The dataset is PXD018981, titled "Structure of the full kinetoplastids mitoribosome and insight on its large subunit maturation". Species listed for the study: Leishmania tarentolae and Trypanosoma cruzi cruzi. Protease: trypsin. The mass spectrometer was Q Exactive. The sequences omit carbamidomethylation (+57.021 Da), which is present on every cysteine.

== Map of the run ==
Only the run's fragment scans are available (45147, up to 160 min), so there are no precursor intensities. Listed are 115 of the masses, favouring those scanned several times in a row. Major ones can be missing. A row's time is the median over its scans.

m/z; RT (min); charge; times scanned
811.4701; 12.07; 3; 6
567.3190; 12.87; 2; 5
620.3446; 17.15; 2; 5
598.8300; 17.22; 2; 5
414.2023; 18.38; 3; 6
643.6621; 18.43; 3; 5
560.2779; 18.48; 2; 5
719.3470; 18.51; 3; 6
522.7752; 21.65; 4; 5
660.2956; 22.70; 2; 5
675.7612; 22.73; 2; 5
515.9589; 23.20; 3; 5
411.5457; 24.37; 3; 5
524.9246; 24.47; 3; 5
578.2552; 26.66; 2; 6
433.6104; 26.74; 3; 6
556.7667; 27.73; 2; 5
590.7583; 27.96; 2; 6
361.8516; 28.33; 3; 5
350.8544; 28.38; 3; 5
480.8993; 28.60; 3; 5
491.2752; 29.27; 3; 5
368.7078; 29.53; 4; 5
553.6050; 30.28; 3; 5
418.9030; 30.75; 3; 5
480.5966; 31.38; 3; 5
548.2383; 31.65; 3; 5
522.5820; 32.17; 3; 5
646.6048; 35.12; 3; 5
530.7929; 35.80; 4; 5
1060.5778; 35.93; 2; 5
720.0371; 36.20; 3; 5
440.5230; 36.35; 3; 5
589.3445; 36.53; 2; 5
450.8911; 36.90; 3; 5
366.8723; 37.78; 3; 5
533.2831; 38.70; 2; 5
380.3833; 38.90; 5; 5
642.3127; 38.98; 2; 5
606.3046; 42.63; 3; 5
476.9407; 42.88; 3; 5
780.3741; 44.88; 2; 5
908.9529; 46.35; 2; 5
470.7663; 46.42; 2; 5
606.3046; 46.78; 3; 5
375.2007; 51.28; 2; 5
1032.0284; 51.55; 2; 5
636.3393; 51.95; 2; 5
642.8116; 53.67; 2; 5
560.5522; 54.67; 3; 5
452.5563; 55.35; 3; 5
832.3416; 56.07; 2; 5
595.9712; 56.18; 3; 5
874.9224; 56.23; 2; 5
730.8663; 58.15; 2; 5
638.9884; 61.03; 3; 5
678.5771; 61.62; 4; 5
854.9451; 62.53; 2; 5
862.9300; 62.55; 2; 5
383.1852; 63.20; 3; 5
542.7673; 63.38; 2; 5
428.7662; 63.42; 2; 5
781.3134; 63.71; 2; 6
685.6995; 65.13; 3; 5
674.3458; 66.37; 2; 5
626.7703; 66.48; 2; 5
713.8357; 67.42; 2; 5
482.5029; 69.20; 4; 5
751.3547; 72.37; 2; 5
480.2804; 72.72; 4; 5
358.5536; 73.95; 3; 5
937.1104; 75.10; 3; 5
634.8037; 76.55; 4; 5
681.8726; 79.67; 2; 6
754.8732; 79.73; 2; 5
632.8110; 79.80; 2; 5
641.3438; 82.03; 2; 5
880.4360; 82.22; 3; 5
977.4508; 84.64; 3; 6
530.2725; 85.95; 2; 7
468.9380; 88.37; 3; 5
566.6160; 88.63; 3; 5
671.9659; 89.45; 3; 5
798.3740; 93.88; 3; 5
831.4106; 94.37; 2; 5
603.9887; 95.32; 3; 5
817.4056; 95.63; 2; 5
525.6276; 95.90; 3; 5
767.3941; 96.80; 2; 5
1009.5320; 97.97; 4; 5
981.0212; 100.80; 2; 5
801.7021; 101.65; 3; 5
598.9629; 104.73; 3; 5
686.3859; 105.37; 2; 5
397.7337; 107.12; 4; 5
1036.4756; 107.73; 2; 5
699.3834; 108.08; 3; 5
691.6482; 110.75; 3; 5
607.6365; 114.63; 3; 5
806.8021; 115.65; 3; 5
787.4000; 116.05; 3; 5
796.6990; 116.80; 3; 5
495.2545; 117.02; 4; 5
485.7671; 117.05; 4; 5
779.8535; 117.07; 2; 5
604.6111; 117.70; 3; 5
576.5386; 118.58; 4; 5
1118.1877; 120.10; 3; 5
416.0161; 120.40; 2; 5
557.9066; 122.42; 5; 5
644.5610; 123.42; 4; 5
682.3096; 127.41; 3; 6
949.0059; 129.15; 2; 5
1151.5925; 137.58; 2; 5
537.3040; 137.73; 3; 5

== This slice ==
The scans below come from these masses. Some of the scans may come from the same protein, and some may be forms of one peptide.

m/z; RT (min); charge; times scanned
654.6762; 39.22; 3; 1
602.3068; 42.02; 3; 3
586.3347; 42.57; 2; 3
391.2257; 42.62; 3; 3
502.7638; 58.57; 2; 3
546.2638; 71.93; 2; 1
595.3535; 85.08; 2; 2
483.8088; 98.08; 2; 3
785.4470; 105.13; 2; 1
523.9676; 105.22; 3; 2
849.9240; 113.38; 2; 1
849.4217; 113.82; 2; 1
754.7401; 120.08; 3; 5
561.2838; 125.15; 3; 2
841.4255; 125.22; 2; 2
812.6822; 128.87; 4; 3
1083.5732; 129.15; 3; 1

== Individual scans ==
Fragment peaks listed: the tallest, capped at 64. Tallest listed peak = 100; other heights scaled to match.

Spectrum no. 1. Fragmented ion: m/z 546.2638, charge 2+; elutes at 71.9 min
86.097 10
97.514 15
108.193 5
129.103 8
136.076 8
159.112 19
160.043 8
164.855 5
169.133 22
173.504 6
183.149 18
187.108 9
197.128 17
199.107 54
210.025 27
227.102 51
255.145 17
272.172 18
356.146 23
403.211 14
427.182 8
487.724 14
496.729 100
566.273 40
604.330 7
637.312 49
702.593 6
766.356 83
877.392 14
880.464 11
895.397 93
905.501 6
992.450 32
Fragment matches: {"136.076": "immonium Y", "169.133": "a2+", "197.128": "b2+", "199.107": "int. PE-CO", "227.102": "int. PE", "255.145": "y2-NH3+", "272.172": "y2+", "356.146": "int. PEE", "403.211": "y3+", "427.182": "int. PEEA", "487.724": "y8-H2O++", "496.729": "y8++", "566.273": "y4+", "637.312": "y5+", "766.356": "y6+", "877.392": "y7-H2O+", "895.397": "y7+", "992.450": "y8+"}
Candidates:
1. VPEEAYMPR (confident)

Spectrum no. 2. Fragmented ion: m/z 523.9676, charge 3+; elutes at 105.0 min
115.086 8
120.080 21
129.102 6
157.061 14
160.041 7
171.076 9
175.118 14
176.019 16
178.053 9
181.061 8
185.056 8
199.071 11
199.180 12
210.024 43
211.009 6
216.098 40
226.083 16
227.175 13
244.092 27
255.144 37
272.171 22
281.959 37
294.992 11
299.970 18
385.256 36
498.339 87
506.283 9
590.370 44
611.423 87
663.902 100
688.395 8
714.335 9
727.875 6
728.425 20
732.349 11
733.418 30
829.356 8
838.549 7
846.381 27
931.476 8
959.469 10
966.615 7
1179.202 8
Fragment matches: {"120.080": "immonium F", "175.118": "y1+", "199.180": "int. IL-CO", "216.098": "a2+", "226.083": "b2-H2O+", "227.175": "int. IL", "244.092": "b2+", "255.144": "y2-NH3+", "272.171": "y2+", "385.256": "y3+", "498.339": "y4+", "590.370": "y10++", "611.423": "y5+", "663.902": "y11++", "714.335": "b6-H2O+", "728.425": "y12++", "732.349": "b6+", "829.356": "b7-NH3+", "838.549": "y7+", "846.381": "b7+", "931.476": "a8+", "959.469": "b8+", "966.615": "y8+"}
Candidates:
1. NEFGRQNILLLPR (confident)

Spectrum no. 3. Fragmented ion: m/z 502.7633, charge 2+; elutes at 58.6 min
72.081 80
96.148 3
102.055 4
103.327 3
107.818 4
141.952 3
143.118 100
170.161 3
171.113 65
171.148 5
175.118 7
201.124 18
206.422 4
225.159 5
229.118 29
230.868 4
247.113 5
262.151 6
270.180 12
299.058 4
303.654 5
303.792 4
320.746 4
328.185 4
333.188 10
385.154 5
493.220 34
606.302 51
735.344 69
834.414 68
Fragment matches: {"72.081": "immonium V", "102.055": "immonium E", "143.118": "a2+", "171.113": "b2+", "175.118": "y1+", "201.124": "int. VE-CO", "229.118": "int. VE", "247.113": "y4++", "262.151": "y2+", "270.180": "b3+", "303.654": "y5++", "328.185": "int. VVE", "333.188": "y3+", "493.220": "y4+", "606.302": "y5+", "735.344": "y6+", "834.414": "y7+"}
Candidates:
1. AVVELCASR (confident)

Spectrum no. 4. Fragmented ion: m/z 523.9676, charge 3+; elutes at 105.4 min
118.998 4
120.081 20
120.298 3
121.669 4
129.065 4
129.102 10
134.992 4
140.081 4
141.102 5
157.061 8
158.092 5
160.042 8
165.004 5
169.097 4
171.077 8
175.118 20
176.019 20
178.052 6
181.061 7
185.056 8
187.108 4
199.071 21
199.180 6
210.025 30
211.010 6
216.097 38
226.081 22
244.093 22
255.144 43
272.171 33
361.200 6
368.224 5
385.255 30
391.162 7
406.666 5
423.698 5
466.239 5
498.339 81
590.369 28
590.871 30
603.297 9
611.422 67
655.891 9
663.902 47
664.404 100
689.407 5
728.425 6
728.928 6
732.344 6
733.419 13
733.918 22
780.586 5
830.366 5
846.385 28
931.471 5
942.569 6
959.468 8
Same precursor as scan 2 and at about the same time. Shared peaks include that scan's y1+, y2+, y3+, y4+, y5+, y10++, y11++ and y12++.
Fragment matches: {"120.081": "immonium F", "158.092": "y1-NH3+", "175.118": "y1+", "216.097": "a2+", "226.081": "b2-H2O+", "244.093": "b2+", "255.144": "y2-NH3+", "272.171": "y2+", "361.200": "int. FGR", "385.255": "y3+", "391.162": "b3+", "423.698": "b7++", "498.339": "y4+", "590.369": "y10++", "590.871": "y10++ isotope", "611.422": "y5+", "663.902": "y11++", "728.425": "y12++", "728.928": "y12++ isotope", "732.344": "b6+", "846.385": "b7+", "931.471": "a8+", "959.468": "b8+"}
Candidates:
1. NEFGRQNILLLPR (confident)

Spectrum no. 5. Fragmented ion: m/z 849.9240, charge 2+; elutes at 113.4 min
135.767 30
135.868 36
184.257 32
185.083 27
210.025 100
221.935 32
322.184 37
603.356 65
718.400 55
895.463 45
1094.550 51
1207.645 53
Fragment matches: {"322.184": "y2+", "603.356": "y5+", "895.463": "y7+", "1094.550": "y9+", "1207.645": "y10+"}
Candidates:
1. SQQM[Oxidation]LAQYEPLAFR with an M+1 precursor (fairly confident)

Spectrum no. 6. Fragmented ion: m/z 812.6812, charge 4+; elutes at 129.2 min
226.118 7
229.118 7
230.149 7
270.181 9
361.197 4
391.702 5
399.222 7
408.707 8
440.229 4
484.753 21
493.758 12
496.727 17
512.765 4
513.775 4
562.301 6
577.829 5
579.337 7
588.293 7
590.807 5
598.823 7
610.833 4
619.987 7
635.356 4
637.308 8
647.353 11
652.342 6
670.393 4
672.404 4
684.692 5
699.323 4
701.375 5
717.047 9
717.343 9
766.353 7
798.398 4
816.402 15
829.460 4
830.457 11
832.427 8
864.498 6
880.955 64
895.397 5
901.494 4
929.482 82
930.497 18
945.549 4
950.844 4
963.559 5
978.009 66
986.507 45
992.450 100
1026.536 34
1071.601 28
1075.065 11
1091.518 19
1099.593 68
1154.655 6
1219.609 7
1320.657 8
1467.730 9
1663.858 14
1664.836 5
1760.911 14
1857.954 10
Compared with scan 1, this peptide measures about 2156.18 Da heavier. The peaks in common include that scan's y5+, y6+, y7+, y8+ and y8++.
Fragment matches: {"229.118": "int. VE", "230.149": "int. TK", "270.181": "b3+", "399.222": "b4+", "484.753": "b9-H2O++", "493.758": "b9++", "496.727": "y8++", "598.823": "b11++", "619.987": "y16+++", "635.356": "int. PPPPVF", "637.308": "y5+", "647.353": "b12++", "652.342": "y17+++", "670.393": "int. PPVFTK", "672.404": "int. PVFTKV", "684.692": "y18+++", "717.047": "y19+++", "766.353": "y6+", "832.427": "y14++", "880.955": "y15++", "895.397": "y7+", "929.482": "y16++", "978.009": "y17++", "986.507": "b9+", "992.450": "y8+", "1026.536": "y18++", "1071.601": "a10+", "1075.065": "y19++", "1091.518": "y9+", "1099.593": "b10+", "1219.609": "y10+", "1320.657": "y11+", "1467.730": "y12+", "1663.858": "y14+", "1760.911": "y15+", "1857.954": "y16+"}
Candidates:
1. AVVELCASRIPPPPPPVFTKVPEEAYMPR (confident)

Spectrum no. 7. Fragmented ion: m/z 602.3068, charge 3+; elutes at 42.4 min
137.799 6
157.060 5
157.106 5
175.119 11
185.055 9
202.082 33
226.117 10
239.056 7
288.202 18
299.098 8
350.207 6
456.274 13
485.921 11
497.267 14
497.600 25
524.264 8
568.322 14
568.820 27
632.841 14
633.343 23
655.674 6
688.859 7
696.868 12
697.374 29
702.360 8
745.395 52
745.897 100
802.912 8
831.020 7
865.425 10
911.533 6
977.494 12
Fragment matches: {"157.106": "y1-H2O+", "175.119": "y1+", "185.055": "b2-NH3+", "202.082": "b2+", "288.202": "y2+", "299.098": "b3-NH3+", "456.274": "y8++", "497.267": "y13+++", "497.600": "y13+++ isotope", "568.322": "y10++", "632.841": "y11++", "696.868": "y12++", "745.395": "y13++", "911.533": "y8+"}
Candidates:
1. SNNPQESHPAARVELR (confident)

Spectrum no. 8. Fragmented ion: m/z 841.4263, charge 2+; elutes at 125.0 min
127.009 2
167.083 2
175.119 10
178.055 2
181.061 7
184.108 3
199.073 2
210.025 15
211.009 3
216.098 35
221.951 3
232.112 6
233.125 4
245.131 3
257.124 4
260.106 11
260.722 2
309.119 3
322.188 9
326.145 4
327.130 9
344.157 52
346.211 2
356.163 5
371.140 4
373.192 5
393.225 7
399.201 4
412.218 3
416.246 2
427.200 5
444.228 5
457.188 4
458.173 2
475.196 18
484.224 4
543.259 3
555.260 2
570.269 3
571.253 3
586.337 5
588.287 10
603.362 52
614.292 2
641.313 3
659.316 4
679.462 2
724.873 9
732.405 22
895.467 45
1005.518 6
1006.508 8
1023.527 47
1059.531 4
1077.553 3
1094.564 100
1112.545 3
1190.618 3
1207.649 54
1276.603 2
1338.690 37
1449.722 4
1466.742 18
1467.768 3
Fragment matches: {"175.119": "y1+", "199.073": "b2-NH3+", "216.098": "b2+", "232.112": "int. QM-CO", "245.131": "int. ML", "257.124": "int. QQ", "260.106": "int. QM", "322.188": "y2+", "326.145": "b3-H2O+", "327.130": "b3-NH3+", "344.157": "b3+", "373.192": "int. QML", "393.225": "y3+", "444.228": "int. QMLA", "457.188": "b4-H2O+", "458.173": "b4-NH3+", "475.196": "b4+", "570.269": "b5-H2O+", "571.253": "b5-NH3+", "586.337": "y5-NH3+", "588.287": "b5+", "603.362": "y5+", "641.313": "b6-H2O+", "659.316": "b6+", "724.873": "y12-H2O++", "732.405": "y6+", "895.467": "y7+", "1005.518": "y8-H2O+", "1006.508": "y8-NH3+", "1023.527": "y8+", "1094.564": "y9+", "1190.618": "y10-NH3+", "1207.649": "y10+", "1338.690": "y11+", "1449.722": "y12-NH3+", "1466.742": "y12+"}
Candidates:
1. SQQMLAQYEPLAFR (confident)

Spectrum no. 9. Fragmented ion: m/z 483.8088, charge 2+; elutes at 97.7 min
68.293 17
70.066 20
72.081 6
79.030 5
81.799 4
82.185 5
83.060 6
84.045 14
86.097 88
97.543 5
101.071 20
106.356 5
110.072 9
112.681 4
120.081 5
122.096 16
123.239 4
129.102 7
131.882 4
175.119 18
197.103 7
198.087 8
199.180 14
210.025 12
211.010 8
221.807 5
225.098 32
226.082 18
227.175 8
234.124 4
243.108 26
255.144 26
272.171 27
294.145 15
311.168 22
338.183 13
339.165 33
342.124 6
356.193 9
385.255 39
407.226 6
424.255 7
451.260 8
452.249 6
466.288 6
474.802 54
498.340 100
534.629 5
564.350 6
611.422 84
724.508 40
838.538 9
Against scan 2, the neutral mass is about 603.28 Da lighter. Shared peaks include that scan's y1+, y2+, y3+, y4+ and y5+. Moved by the same mass: that scan's b7+ to 243.108 (b2+ here), b8+ to 356.193 (b3+ here).
Fragment matches: {"70.066": "immonium P", "84.045": "immonium Q-NH3", "86.097": "immonium L/I", "101.071": "a1+", "175.119": "y1+", "199.180": "int. IL-CO", "225.098": "b2-H2O+", "226.082": "b2-NH3+", "227.175": "int. IL", "243.108": "b2+", "255.144": "y2-NH3+", "272.171": "y2+", "338.183": "b3-H2O+", "339.165": "b3-NH3+", "356.193": "b3+", "385.255": "y3+", "451.260": "b4-H2O+", "452.249": "b4-NH3+", "474.802": "precursor-H2O++", "498.340": "y4+", "564.350": "b5-H2O+", "611.422": "y5+", "724.508": "y6+"}
Candidates:
1. QNILLLPR (confident)

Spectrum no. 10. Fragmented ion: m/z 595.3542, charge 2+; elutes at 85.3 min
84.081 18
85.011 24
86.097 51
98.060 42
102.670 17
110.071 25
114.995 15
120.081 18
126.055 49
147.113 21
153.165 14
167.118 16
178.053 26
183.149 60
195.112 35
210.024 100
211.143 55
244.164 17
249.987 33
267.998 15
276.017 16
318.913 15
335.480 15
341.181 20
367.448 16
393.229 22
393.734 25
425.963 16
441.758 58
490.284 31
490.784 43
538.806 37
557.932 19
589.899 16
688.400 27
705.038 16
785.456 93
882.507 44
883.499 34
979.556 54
Fragment matches: {"84.081": "immonium K-NH3", "86.097": "immonium L/I", "120.081": "immonium F", "147.113": "y1+", "167.118": "int. PP-CO", "183.149": "a2+", "195.112": "int. PP", "211.143": "b2+", "393.229": "y7++", "441.758": "y8++", "490.284": "y9++", "538.806": "y10++", "688.400": "y6+", "785.456": "y7+", "882.507": "y8+", "979.556": "y9+"}
Candidates:
1. IPPPPPPVFTK (fairly confident)

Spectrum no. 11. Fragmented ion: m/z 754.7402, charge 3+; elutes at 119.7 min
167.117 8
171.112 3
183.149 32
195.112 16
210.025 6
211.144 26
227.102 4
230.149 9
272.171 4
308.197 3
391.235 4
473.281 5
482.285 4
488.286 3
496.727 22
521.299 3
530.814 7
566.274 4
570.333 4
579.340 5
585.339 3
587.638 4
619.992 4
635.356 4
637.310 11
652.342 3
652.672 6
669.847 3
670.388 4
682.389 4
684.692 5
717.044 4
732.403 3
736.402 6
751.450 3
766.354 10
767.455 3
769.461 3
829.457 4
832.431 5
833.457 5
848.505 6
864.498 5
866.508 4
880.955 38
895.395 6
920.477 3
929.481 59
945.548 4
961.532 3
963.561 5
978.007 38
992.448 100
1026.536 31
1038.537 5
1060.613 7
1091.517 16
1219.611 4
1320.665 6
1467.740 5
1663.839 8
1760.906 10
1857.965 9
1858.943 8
Against scan 6, the neutral mass is about 985.50 Da lighter. The peaks in common include scan 6's y15++, y16+, y16++, y17++, y17+++, y18++, y18+++ and y19+++.
Fragment matches: {"167.117": "int. PP-CO", "183.149": "a2+", "195.112": "int. PP", "211.144": "b2+", "227.102": "int. PE", "230.149": "int. TK", "272.171": "y2+", "308.197": "b3+", "391.235": "int. PPPV", "488.286": "int. PPPPV", "496.727": "y8++", "566.274": "y4+", "585.339": "int. PPPPPV", "635.356": "int. PPPPVF", "637.310": "y5+", "652.342": "y17+++", "652.672": "y17+++ isotope", "670.388": "int. PPVFTK", "684.692": "y18+++", "717.044": "y19+++", "766.354": "y6+", "832.431": "y14++", "880.955": "y15++", "895.395": "y7+", "920.477": "y16-H2O++", "929.481": "y16++", "978.007": "y17++", "992.448": "y8+", "1026.536": "y18++", "1091.517": "y9+", "1219.611": "y10+", "1320.665": "y11+", "1467.740": "y12+", "1663.839": "y14+", "1760.906": "y15+", "1857.965": "y16+"}
Candidates:
1. IPPPPPPVFTKVPEEAYMPR (confident)

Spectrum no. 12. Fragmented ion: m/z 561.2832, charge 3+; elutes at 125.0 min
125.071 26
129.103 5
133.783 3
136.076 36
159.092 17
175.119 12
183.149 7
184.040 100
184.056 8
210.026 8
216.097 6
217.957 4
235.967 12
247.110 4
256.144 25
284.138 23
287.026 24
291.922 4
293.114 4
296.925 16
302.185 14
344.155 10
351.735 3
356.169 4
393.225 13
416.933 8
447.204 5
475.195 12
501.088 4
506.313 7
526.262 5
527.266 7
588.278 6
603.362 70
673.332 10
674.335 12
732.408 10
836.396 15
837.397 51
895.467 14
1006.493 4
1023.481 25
The same neutral mass as scan 8, in a different charge state and at about the same time. The peaks in common include scan 8's b3+, b4+, b5+, y1+, y3+, y5+, y6+ and y7+.
Fragment matches: {"136.076": "immonium Y", "175.119": "y1+", "216.097": "b2+", "302.185": "y5++", "344.155": "b3+", "393.225": "y3+", "447.204": "a4+", "475.195": "b4+", "506.313": "y4+", "588.278": "b5+", "603.362": "y5+", "732.408": "y6+", "895.467": "y7+", "1006.493": "y8-NH3+"}
Candidates:
1. SQQMLAQYEPLAFR (confident)

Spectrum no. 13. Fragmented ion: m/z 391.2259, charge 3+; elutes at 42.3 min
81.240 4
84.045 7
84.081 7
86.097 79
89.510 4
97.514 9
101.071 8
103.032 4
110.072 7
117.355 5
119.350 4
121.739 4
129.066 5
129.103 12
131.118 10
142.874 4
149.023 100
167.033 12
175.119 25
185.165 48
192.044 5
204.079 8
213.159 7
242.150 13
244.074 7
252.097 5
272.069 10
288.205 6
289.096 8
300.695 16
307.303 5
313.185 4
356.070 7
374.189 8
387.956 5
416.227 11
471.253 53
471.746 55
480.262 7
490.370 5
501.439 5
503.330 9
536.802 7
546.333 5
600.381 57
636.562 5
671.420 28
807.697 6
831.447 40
Fragment matches: {"84.045": "immonium Q-NH3", "84.081": "immonium K-NH3", "86.097": "immonium L/I", "101.071": "immonium Q", "175.119": "y1+", "185.165": "a2+", "213.159": "b2+", "242.150": "int. LQ", "288.205": "y2+", "289.096": "int. QC", "300.695": "y5++", "313.185": "int. PSK", "416.227": "y7++", "471.253": "y8-H2O++", "471.746": "y8-NH3++", "480.262": "y8++", "503.330": "y4+", "536.802": "y9++", "600.381": "y5+", "671.420": "y6+", "831.447": "y7+"}
Candidates:
1. VLQCAPSKLR (confident)

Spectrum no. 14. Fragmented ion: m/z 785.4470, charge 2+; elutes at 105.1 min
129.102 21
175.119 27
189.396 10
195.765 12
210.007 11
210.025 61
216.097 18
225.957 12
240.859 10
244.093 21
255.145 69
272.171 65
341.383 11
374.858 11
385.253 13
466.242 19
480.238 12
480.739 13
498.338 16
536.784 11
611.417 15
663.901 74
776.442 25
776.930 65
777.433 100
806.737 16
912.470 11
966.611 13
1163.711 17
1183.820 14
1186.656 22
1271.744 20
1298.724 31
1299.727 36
The same neutral mass as scan 2, at another charge and at about the same time. Recurring here: that scan's b2+, y1+, y2+, y3+, y4+, y5+, y8+ and y11++.
Fragment matches: {"175.119": "y1+", "216.097": "a2+", "244.093": "b2+", "255.145": "y2-NH3+", "272.171": "y2+", "385.253": "y3+", "480.238": "b8++", "480.739": "b8++ isotope", "498.338": "y4+", "536.784": "b9++", "611.417": "y5+", "663.901": "y11++", "776.442": "precursor-H2O++", "776.930": "precursor-NH3++", "777.433": "precursor-NH3++ isotope", "966.611": "y8+", "1298.724": "b11+", "1299.727": "b11+ isotope"}
Candidates:
1. NEFGRQNILLLPR (confident)

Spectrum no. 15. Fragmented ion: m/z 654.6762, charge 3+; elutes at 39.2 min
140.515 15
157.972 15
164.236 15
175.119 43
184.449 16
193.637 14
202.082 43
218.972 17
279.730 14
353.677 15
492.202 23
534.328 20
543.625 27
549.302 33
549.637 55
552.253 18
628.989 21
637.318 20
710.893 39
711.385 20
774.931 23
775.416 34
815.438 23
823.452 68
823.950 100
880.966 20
Fragment matches: {"175.119": "y1+", "202.082": "b2+", "534.328": "y9++", "549.302": "y14+++", "549.637": "y14+++ isotope", "710.893": "y12++", "774.931": "y13++", "823.452": "y14++", "823.950": "y14++ isotope"}
Candidates:
1. SNNPQESHPAARVELRR with an M+1 precursor (fairly confident)

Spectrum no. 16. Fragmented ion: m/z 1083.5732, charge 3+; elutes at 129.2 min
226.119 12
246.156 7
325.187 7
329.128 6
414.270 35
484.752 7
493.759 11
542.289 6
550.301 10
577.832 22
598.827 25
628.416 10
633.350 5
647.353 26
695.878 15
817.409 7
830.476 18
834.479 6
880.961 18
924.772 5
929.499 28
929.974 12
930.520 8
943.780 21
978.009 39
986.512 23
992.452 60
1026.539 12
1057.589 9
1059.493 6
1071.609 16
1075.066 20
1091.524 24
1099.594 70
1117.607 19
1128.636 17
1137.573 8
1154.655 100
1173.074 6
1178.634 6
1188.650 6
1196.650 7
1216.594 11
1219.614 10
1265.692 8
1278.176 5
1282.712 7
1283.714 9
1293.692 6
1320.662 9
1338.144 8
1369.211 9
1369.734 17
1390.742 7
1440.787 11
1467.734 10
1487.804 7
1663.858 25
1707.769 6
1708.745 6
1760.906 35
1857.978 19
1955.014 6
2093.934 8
Fragment matches: {"484.752": "b9-H2O++", "493.759": "b9++", "550.301": "b10++", "598.827": "b11++", "647.353": "b12++", "695.878": "b13++", "880.961": "y15++", "978.009": "y17++", "986.512": "b9+", "992.452": "y8+", "1026.539": "y18++", "1075.066": "y19++", "1091.524": "y9+", "1099.594": "b10+", "1128.636": "b21++", "1178.634": "b11-H2O+", "1196.650": "b11+", "1219.614": "y10+", "1293.692": "b12+", "1320.662": "y11+", "1390.742": "b13+", "1467.734": "y12+", "1487.804": "b14+", "1663.858": "y14+", "1760.906": "y15+", "1857.978": "y16+", "1955.014": "y17+"}
Candidates:
1. AVVELCASRIPPPPPPVFTKVPEEAYMPR with an M+1 precursor (fairly confident)

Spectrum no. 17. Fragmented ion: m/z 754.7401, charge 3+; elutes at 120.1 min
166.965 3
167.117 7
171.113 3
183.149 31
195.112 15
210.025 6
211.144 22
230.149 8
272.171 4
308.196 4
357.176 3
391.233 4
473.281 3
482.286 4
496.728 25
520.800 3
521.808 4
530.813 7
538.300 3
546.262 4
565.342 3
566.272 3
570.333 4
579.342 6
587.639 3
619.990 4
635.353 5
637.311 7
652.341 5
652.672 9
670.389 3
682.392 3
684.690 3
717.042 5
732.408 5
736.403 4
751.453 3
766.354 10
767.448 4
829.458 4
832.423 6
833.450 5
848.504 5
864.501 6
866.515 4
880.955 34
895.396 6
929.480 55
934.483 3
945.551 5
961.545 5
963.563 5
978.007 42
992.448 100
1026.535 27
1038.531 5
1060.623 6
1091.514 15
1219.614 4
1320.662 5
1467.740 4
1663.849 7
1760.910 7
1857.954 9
Same precursor as scan 11 and at about the same time. Recurring here: that scan's y15++, y16+, y16++, y17++, y17+++, y18++, y18+++ and y19+++.
Fragment matches: {"167.117": "int. PP-CO", "183.149": "a2+", "195.112": "int. PP", "211.144": "b2+", "230.149": "int. TK", "272.171": "y2+", "308.196": "b3+", "391.233": "int. PPPV", "496.728": "y8++", "538.300": "int. PPPVF", "546.262": "y9++", "566.272": "y4+", "635.353": "int. PPPPVF", "637.311": "y5+", "652.341": "y17+++", "652.672": "y17+++ isotope", "670.389": "int. PPVFTK", "684.690": "y18+++", "717.042": "y19+++", "766.354": "y6+", "832.423": "y14++", "880.955": "y15++", "895.396": "y7+", "929.480": "y16++", "978.007": "y17++", "992.448": "y8+", "1026.535": "y18++", "1091.514": "y9+", "1219.614": "y10+", "1320.662": "y11+", "1467.740": "y12+", "1663.849": "y14+", "1760.910": "y15+", "1857.954": "y16+"}
Candidates:
1. IPPPPPPVFTKVPEEAYMPR (confident)

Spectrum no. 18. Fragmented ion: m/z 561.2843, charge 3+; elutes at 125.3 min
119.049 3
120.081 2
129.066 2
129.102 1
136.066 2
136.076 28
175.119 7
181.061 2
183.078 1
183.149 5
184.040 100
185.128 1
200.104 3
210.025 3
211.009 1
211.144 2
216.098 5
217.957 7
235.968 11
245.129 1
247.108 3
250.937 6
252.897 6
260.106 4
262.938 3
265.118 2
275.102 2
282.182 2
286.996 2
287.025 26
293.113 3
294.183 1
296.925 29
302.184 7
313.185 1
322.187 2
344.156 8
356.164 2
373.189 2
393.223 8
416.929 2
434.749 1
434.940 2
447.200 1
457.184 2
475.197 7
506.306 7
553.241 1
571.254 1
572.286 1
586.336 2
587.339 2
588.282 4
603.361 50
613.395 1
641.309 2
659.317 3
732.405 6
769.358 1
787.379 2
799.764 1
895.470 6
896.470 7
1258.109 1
Same precursor as scan 12 and at about the same time. The peaks in common include that scan's b5+, y1+, y3+, y4+, y5+, y5++, y6+ and y7+.
Fragment matches: {"120.081": "immonium F", "136.076": "immonium Y", "175.119": "y1+", "216.098": "b2+", "282.182": "int. PLA", "302.184": "y5++", "313.185": "int. LAQ", "322.187": "y2+", "344.156": "b3+", "373.189": "int. QML", "393.223": "y3+", "447.200": "a4+", "457.184": "b4-H2O+", "475.197": "b4+", "506.306": "y4+", "571.254": "b5-NH3+", "586.336": "y5-NH3+", "588.282": "b5+", "603.361": "y5+", "641.309": "b6-H2O+", "659.317": "b6+", "732.405": "y6+", "769.358": "b7-H2O+", "787.379": "b7+", "895.470": "y7+", "896.470": "y7+ isotope"}
Candidates:
1. SQQMLAQYEPLAFR (confident)

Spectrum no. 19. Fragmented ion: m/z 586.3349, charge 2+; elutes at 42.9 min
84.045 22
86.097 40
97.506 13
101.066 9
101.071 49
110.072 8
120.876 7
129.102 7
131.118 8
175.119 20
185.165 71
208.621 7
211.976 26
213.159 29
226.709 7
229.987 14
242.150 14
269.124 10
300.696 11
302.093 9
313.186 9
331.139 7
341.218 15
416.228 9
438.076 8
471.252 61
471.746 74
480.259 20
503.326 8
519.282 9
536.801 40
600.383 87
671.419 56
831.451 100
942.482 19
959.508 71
The same neutral mass as scan 13, at another charge. The peaks in common include scan 13's y4+, y5+, y5++, y6+, y7+, y7++, y8++ and y9++.
Fragment matches: {"84.045": "immonium Q-NH3", "86.097": "immonium L/I", "101.071": "immonium Q", "175.119": "y1+", "185.165": "a2+", "213.159": "b2+", "242.150": "int. LQ", "300.696": "y5++", "313.186": "int. PSK", "341.218": "b3+", "416.228": "y7++", "471.252": "y8-H2O++", "471.746": "y8-NH3++", "480.259": "y8++", "503.326": "y4+", "536.801": "y9++", "600.383": "y5+", "671.419": "y6+", "831.451": "y7+", "942.482": "y8-NH3+", "959.508": "y8+"}
Candidates:
1. VLQCAPSKLR (confident)

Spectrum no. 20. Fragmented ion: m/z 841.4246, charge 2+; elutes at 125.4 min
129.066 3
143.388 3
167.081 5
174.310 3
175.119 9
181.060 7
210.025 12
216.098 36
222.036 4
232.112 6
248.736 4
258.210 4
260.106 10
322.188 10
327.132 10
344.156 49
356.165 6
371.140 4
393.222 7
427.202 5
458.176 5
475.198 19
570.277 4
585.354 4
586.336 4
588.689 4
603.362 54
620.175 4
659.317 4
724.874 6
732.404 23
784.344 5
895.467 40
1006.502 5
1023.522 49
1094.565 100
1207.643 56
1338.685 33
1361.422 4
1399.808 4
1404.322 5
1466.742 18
Same precursor as scan 8 and at about the same time. The peaks in common include that scan's y5+, y6+, y7+, y8+, y9+, y10+, y11+ and y12+.
Fragment matches: {"175.119": "y1+", "216.098": "b2+", "232.112": "int. QM-CO", "260.106": "int. QM", "322.188": "y2+", "327.132": "b3-NH3+", "344.156": "b3+", "393.222": "y3+", "458.176": "b4-NH3+", "475.198": "b4+", "570.277": "b5-H2O+", "586.336": "y5-NH3+", "603.362": "y5+", "659.317": "b6+", "724.874": "y12-H2O++", "732.404": "y6+", "895.467": "y7+", "1006.502": "y8-NH3+", "1023.522": "y8+", "1094.565": "y9+", "1207.643": "y10+", "1338.685": "y11+", "1466.742": "y12+"}
Candidates:
1. SQQMLAQYEPLAFR (confident)

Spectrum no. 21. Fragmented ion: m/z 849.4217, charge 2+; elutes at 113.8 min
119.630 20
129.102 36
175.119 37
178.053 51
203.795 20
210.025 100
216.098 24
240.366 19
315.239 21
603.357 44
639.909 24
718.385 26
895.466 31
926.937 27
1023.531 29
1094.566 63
Compared with scan 8, this peptide measures about 15.99 Da heavier. Shared peaks include scan 8's b2+, y1+, y5+, y7+, y8+ and y9+.
Fragment matches: {"175.119": "y1+", "216.098": "b2+", "603.357": "y5+", "895.466": "y7+", "1023.531": "y8+", "1094.566": "y9+"}
Candidates:
1. SQQM[Oxidation]LAQYEPLAFR (fairly confident)

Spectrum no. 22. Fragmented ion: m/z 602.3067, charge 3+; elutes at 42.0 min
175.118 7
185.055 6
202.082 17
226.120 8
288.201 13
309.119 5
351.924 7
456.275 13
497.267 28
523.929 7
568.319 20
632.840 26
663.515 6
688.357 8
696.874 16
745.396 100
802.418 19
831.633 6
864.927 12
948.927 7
The same precursor as scan 7 and at about the same time. Shared peaks include scan 7's y1+, y2+, y8++, y10++, y11++, y12++, y13++ and y13+++.
Fragment matches: {"175.118": "y1+", "185.055": "b2-NH3+", "202.082": "b2+", "226.120": "int. PQ", "288.201": "y2+", "456.275": "y8++", "497.267": "y13+++", "568.319": "y10++", "632.840": "y11++", "688.357": "y12-NH3++", "696.874": "y12++", "745.396": "y13++", "802.418": "y14++"}
Candidates:
1. SNNPQESHPAARVELR (confident)

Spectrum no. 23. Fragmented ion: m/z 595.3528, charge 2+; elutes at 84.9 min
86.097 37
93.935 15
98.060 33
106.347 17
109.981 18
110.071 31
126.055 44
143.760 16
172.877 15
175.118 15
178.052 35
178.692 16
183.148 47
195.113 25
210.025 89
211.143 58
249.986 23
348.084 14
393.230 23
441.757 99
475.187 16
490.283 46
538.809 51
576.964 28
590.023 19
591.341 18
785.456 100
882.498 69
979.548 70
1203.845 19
The same precursor as scan 10 and at about the same time. The peaks in common include scan 10's b2+, y7+, y7++, y8+, y8++, y9+, y9++ and y10++.
Fragment matches: {"86.097": "immonium L/I", "183.148": "a2+", "195.113": "int. PP", "211.143": "b2+", "393.230": "y7++", "441.757": "y8++", "490.283": "y9++", "538.809": "y10++", "591.341": "y5+", "785.456": "y7+", "882.498": "y8+", "979.548": "y9+"}
Candidates:
1. IPPPPPPVFTK (fairly confident)

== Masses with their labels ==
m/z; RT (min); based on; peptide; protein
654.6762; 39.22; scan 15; SNNPQESHPAARVELRR with an M+1 precursor; Uncharacterized protein (A0A2V2WQN1)
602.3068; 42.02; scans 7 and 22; SNNPQESHPAARVELR; Uncharacterized protein (A0A2V2WQN1)
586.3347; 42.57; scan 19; VLQCAPSKLR; Uncharacterized protein (A0A2V2WQN1)
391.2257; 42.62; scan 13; VLQCAPSKLR; Uncharacterized protein (A0A2V2WQN1)
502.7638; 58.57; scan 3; AVVELCASR; Uncharacterized protein (A0A2V2WQN1)
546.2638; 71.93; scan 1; VPEEAYMPR; Uncharacterized protein (A0A2V2WQN1)
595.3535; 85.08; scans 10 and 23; IPPPPPPVFTK; Uncharacterized protein (A0A2V2WQN1)
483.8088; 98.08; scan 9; QNILLLPR; Uncharacterized protein (A0A2V2WQN1)
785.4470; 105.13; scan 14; NEFGRQNILLLPR; Uncharacterized protein (A0A2V2WQN1)
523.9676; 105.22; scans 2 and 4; NEFGRQNILLLPR; Uncharacterized protein (A0A2V2WQN1)
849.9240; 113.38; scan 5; SQQM[Oxidation]LAQYEPLAFR with an M+1 precursor; Uncharacterized protein (A0A2V2WQN1)
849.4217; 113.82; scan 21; SQQM[Oxidation]LAQYEPLAFR; Uncharacterized protein (A0A2V2WQN1)
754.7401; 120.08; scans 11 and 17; IPPPPPPVFTKVPEEAYMPR; Uncharacterized protein (A0A2V2WQN1)
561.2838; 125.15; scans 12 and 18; SQQMLAQYEPLAFR; Uncharacterized protein (A0A2V2WQN1)
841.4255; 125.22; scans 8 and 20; SQQMLAQYEPLAFR; Uncharacterized protein (A0A2V2WQN1)
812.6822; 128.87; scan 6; AVVELCASRIPPPPPPVFTKVPEEAYMPR; Uncharacterized protein (A0A2V2WQN1)
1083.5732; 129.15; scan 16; AVVELCASRIPPPPPPVFTKVPEEAYMPR with an M+1 precursor; Uncharacterized protein (A0A2V2WQN1)

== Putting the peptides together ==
- Scans 1, 2, 3, 4, 5, 6, 7, 8, 9, 10, 11, 12, 13, 14, 15, 16, 17, 18, 19, 20, 21, 22 and 23: 11 peptides of Uncharacterized protein (C3747_85g226, A0A2V2WQN1, Trypanosoma cruzi). These scans cover residues 82-154 and 159-168 of its 194 residues.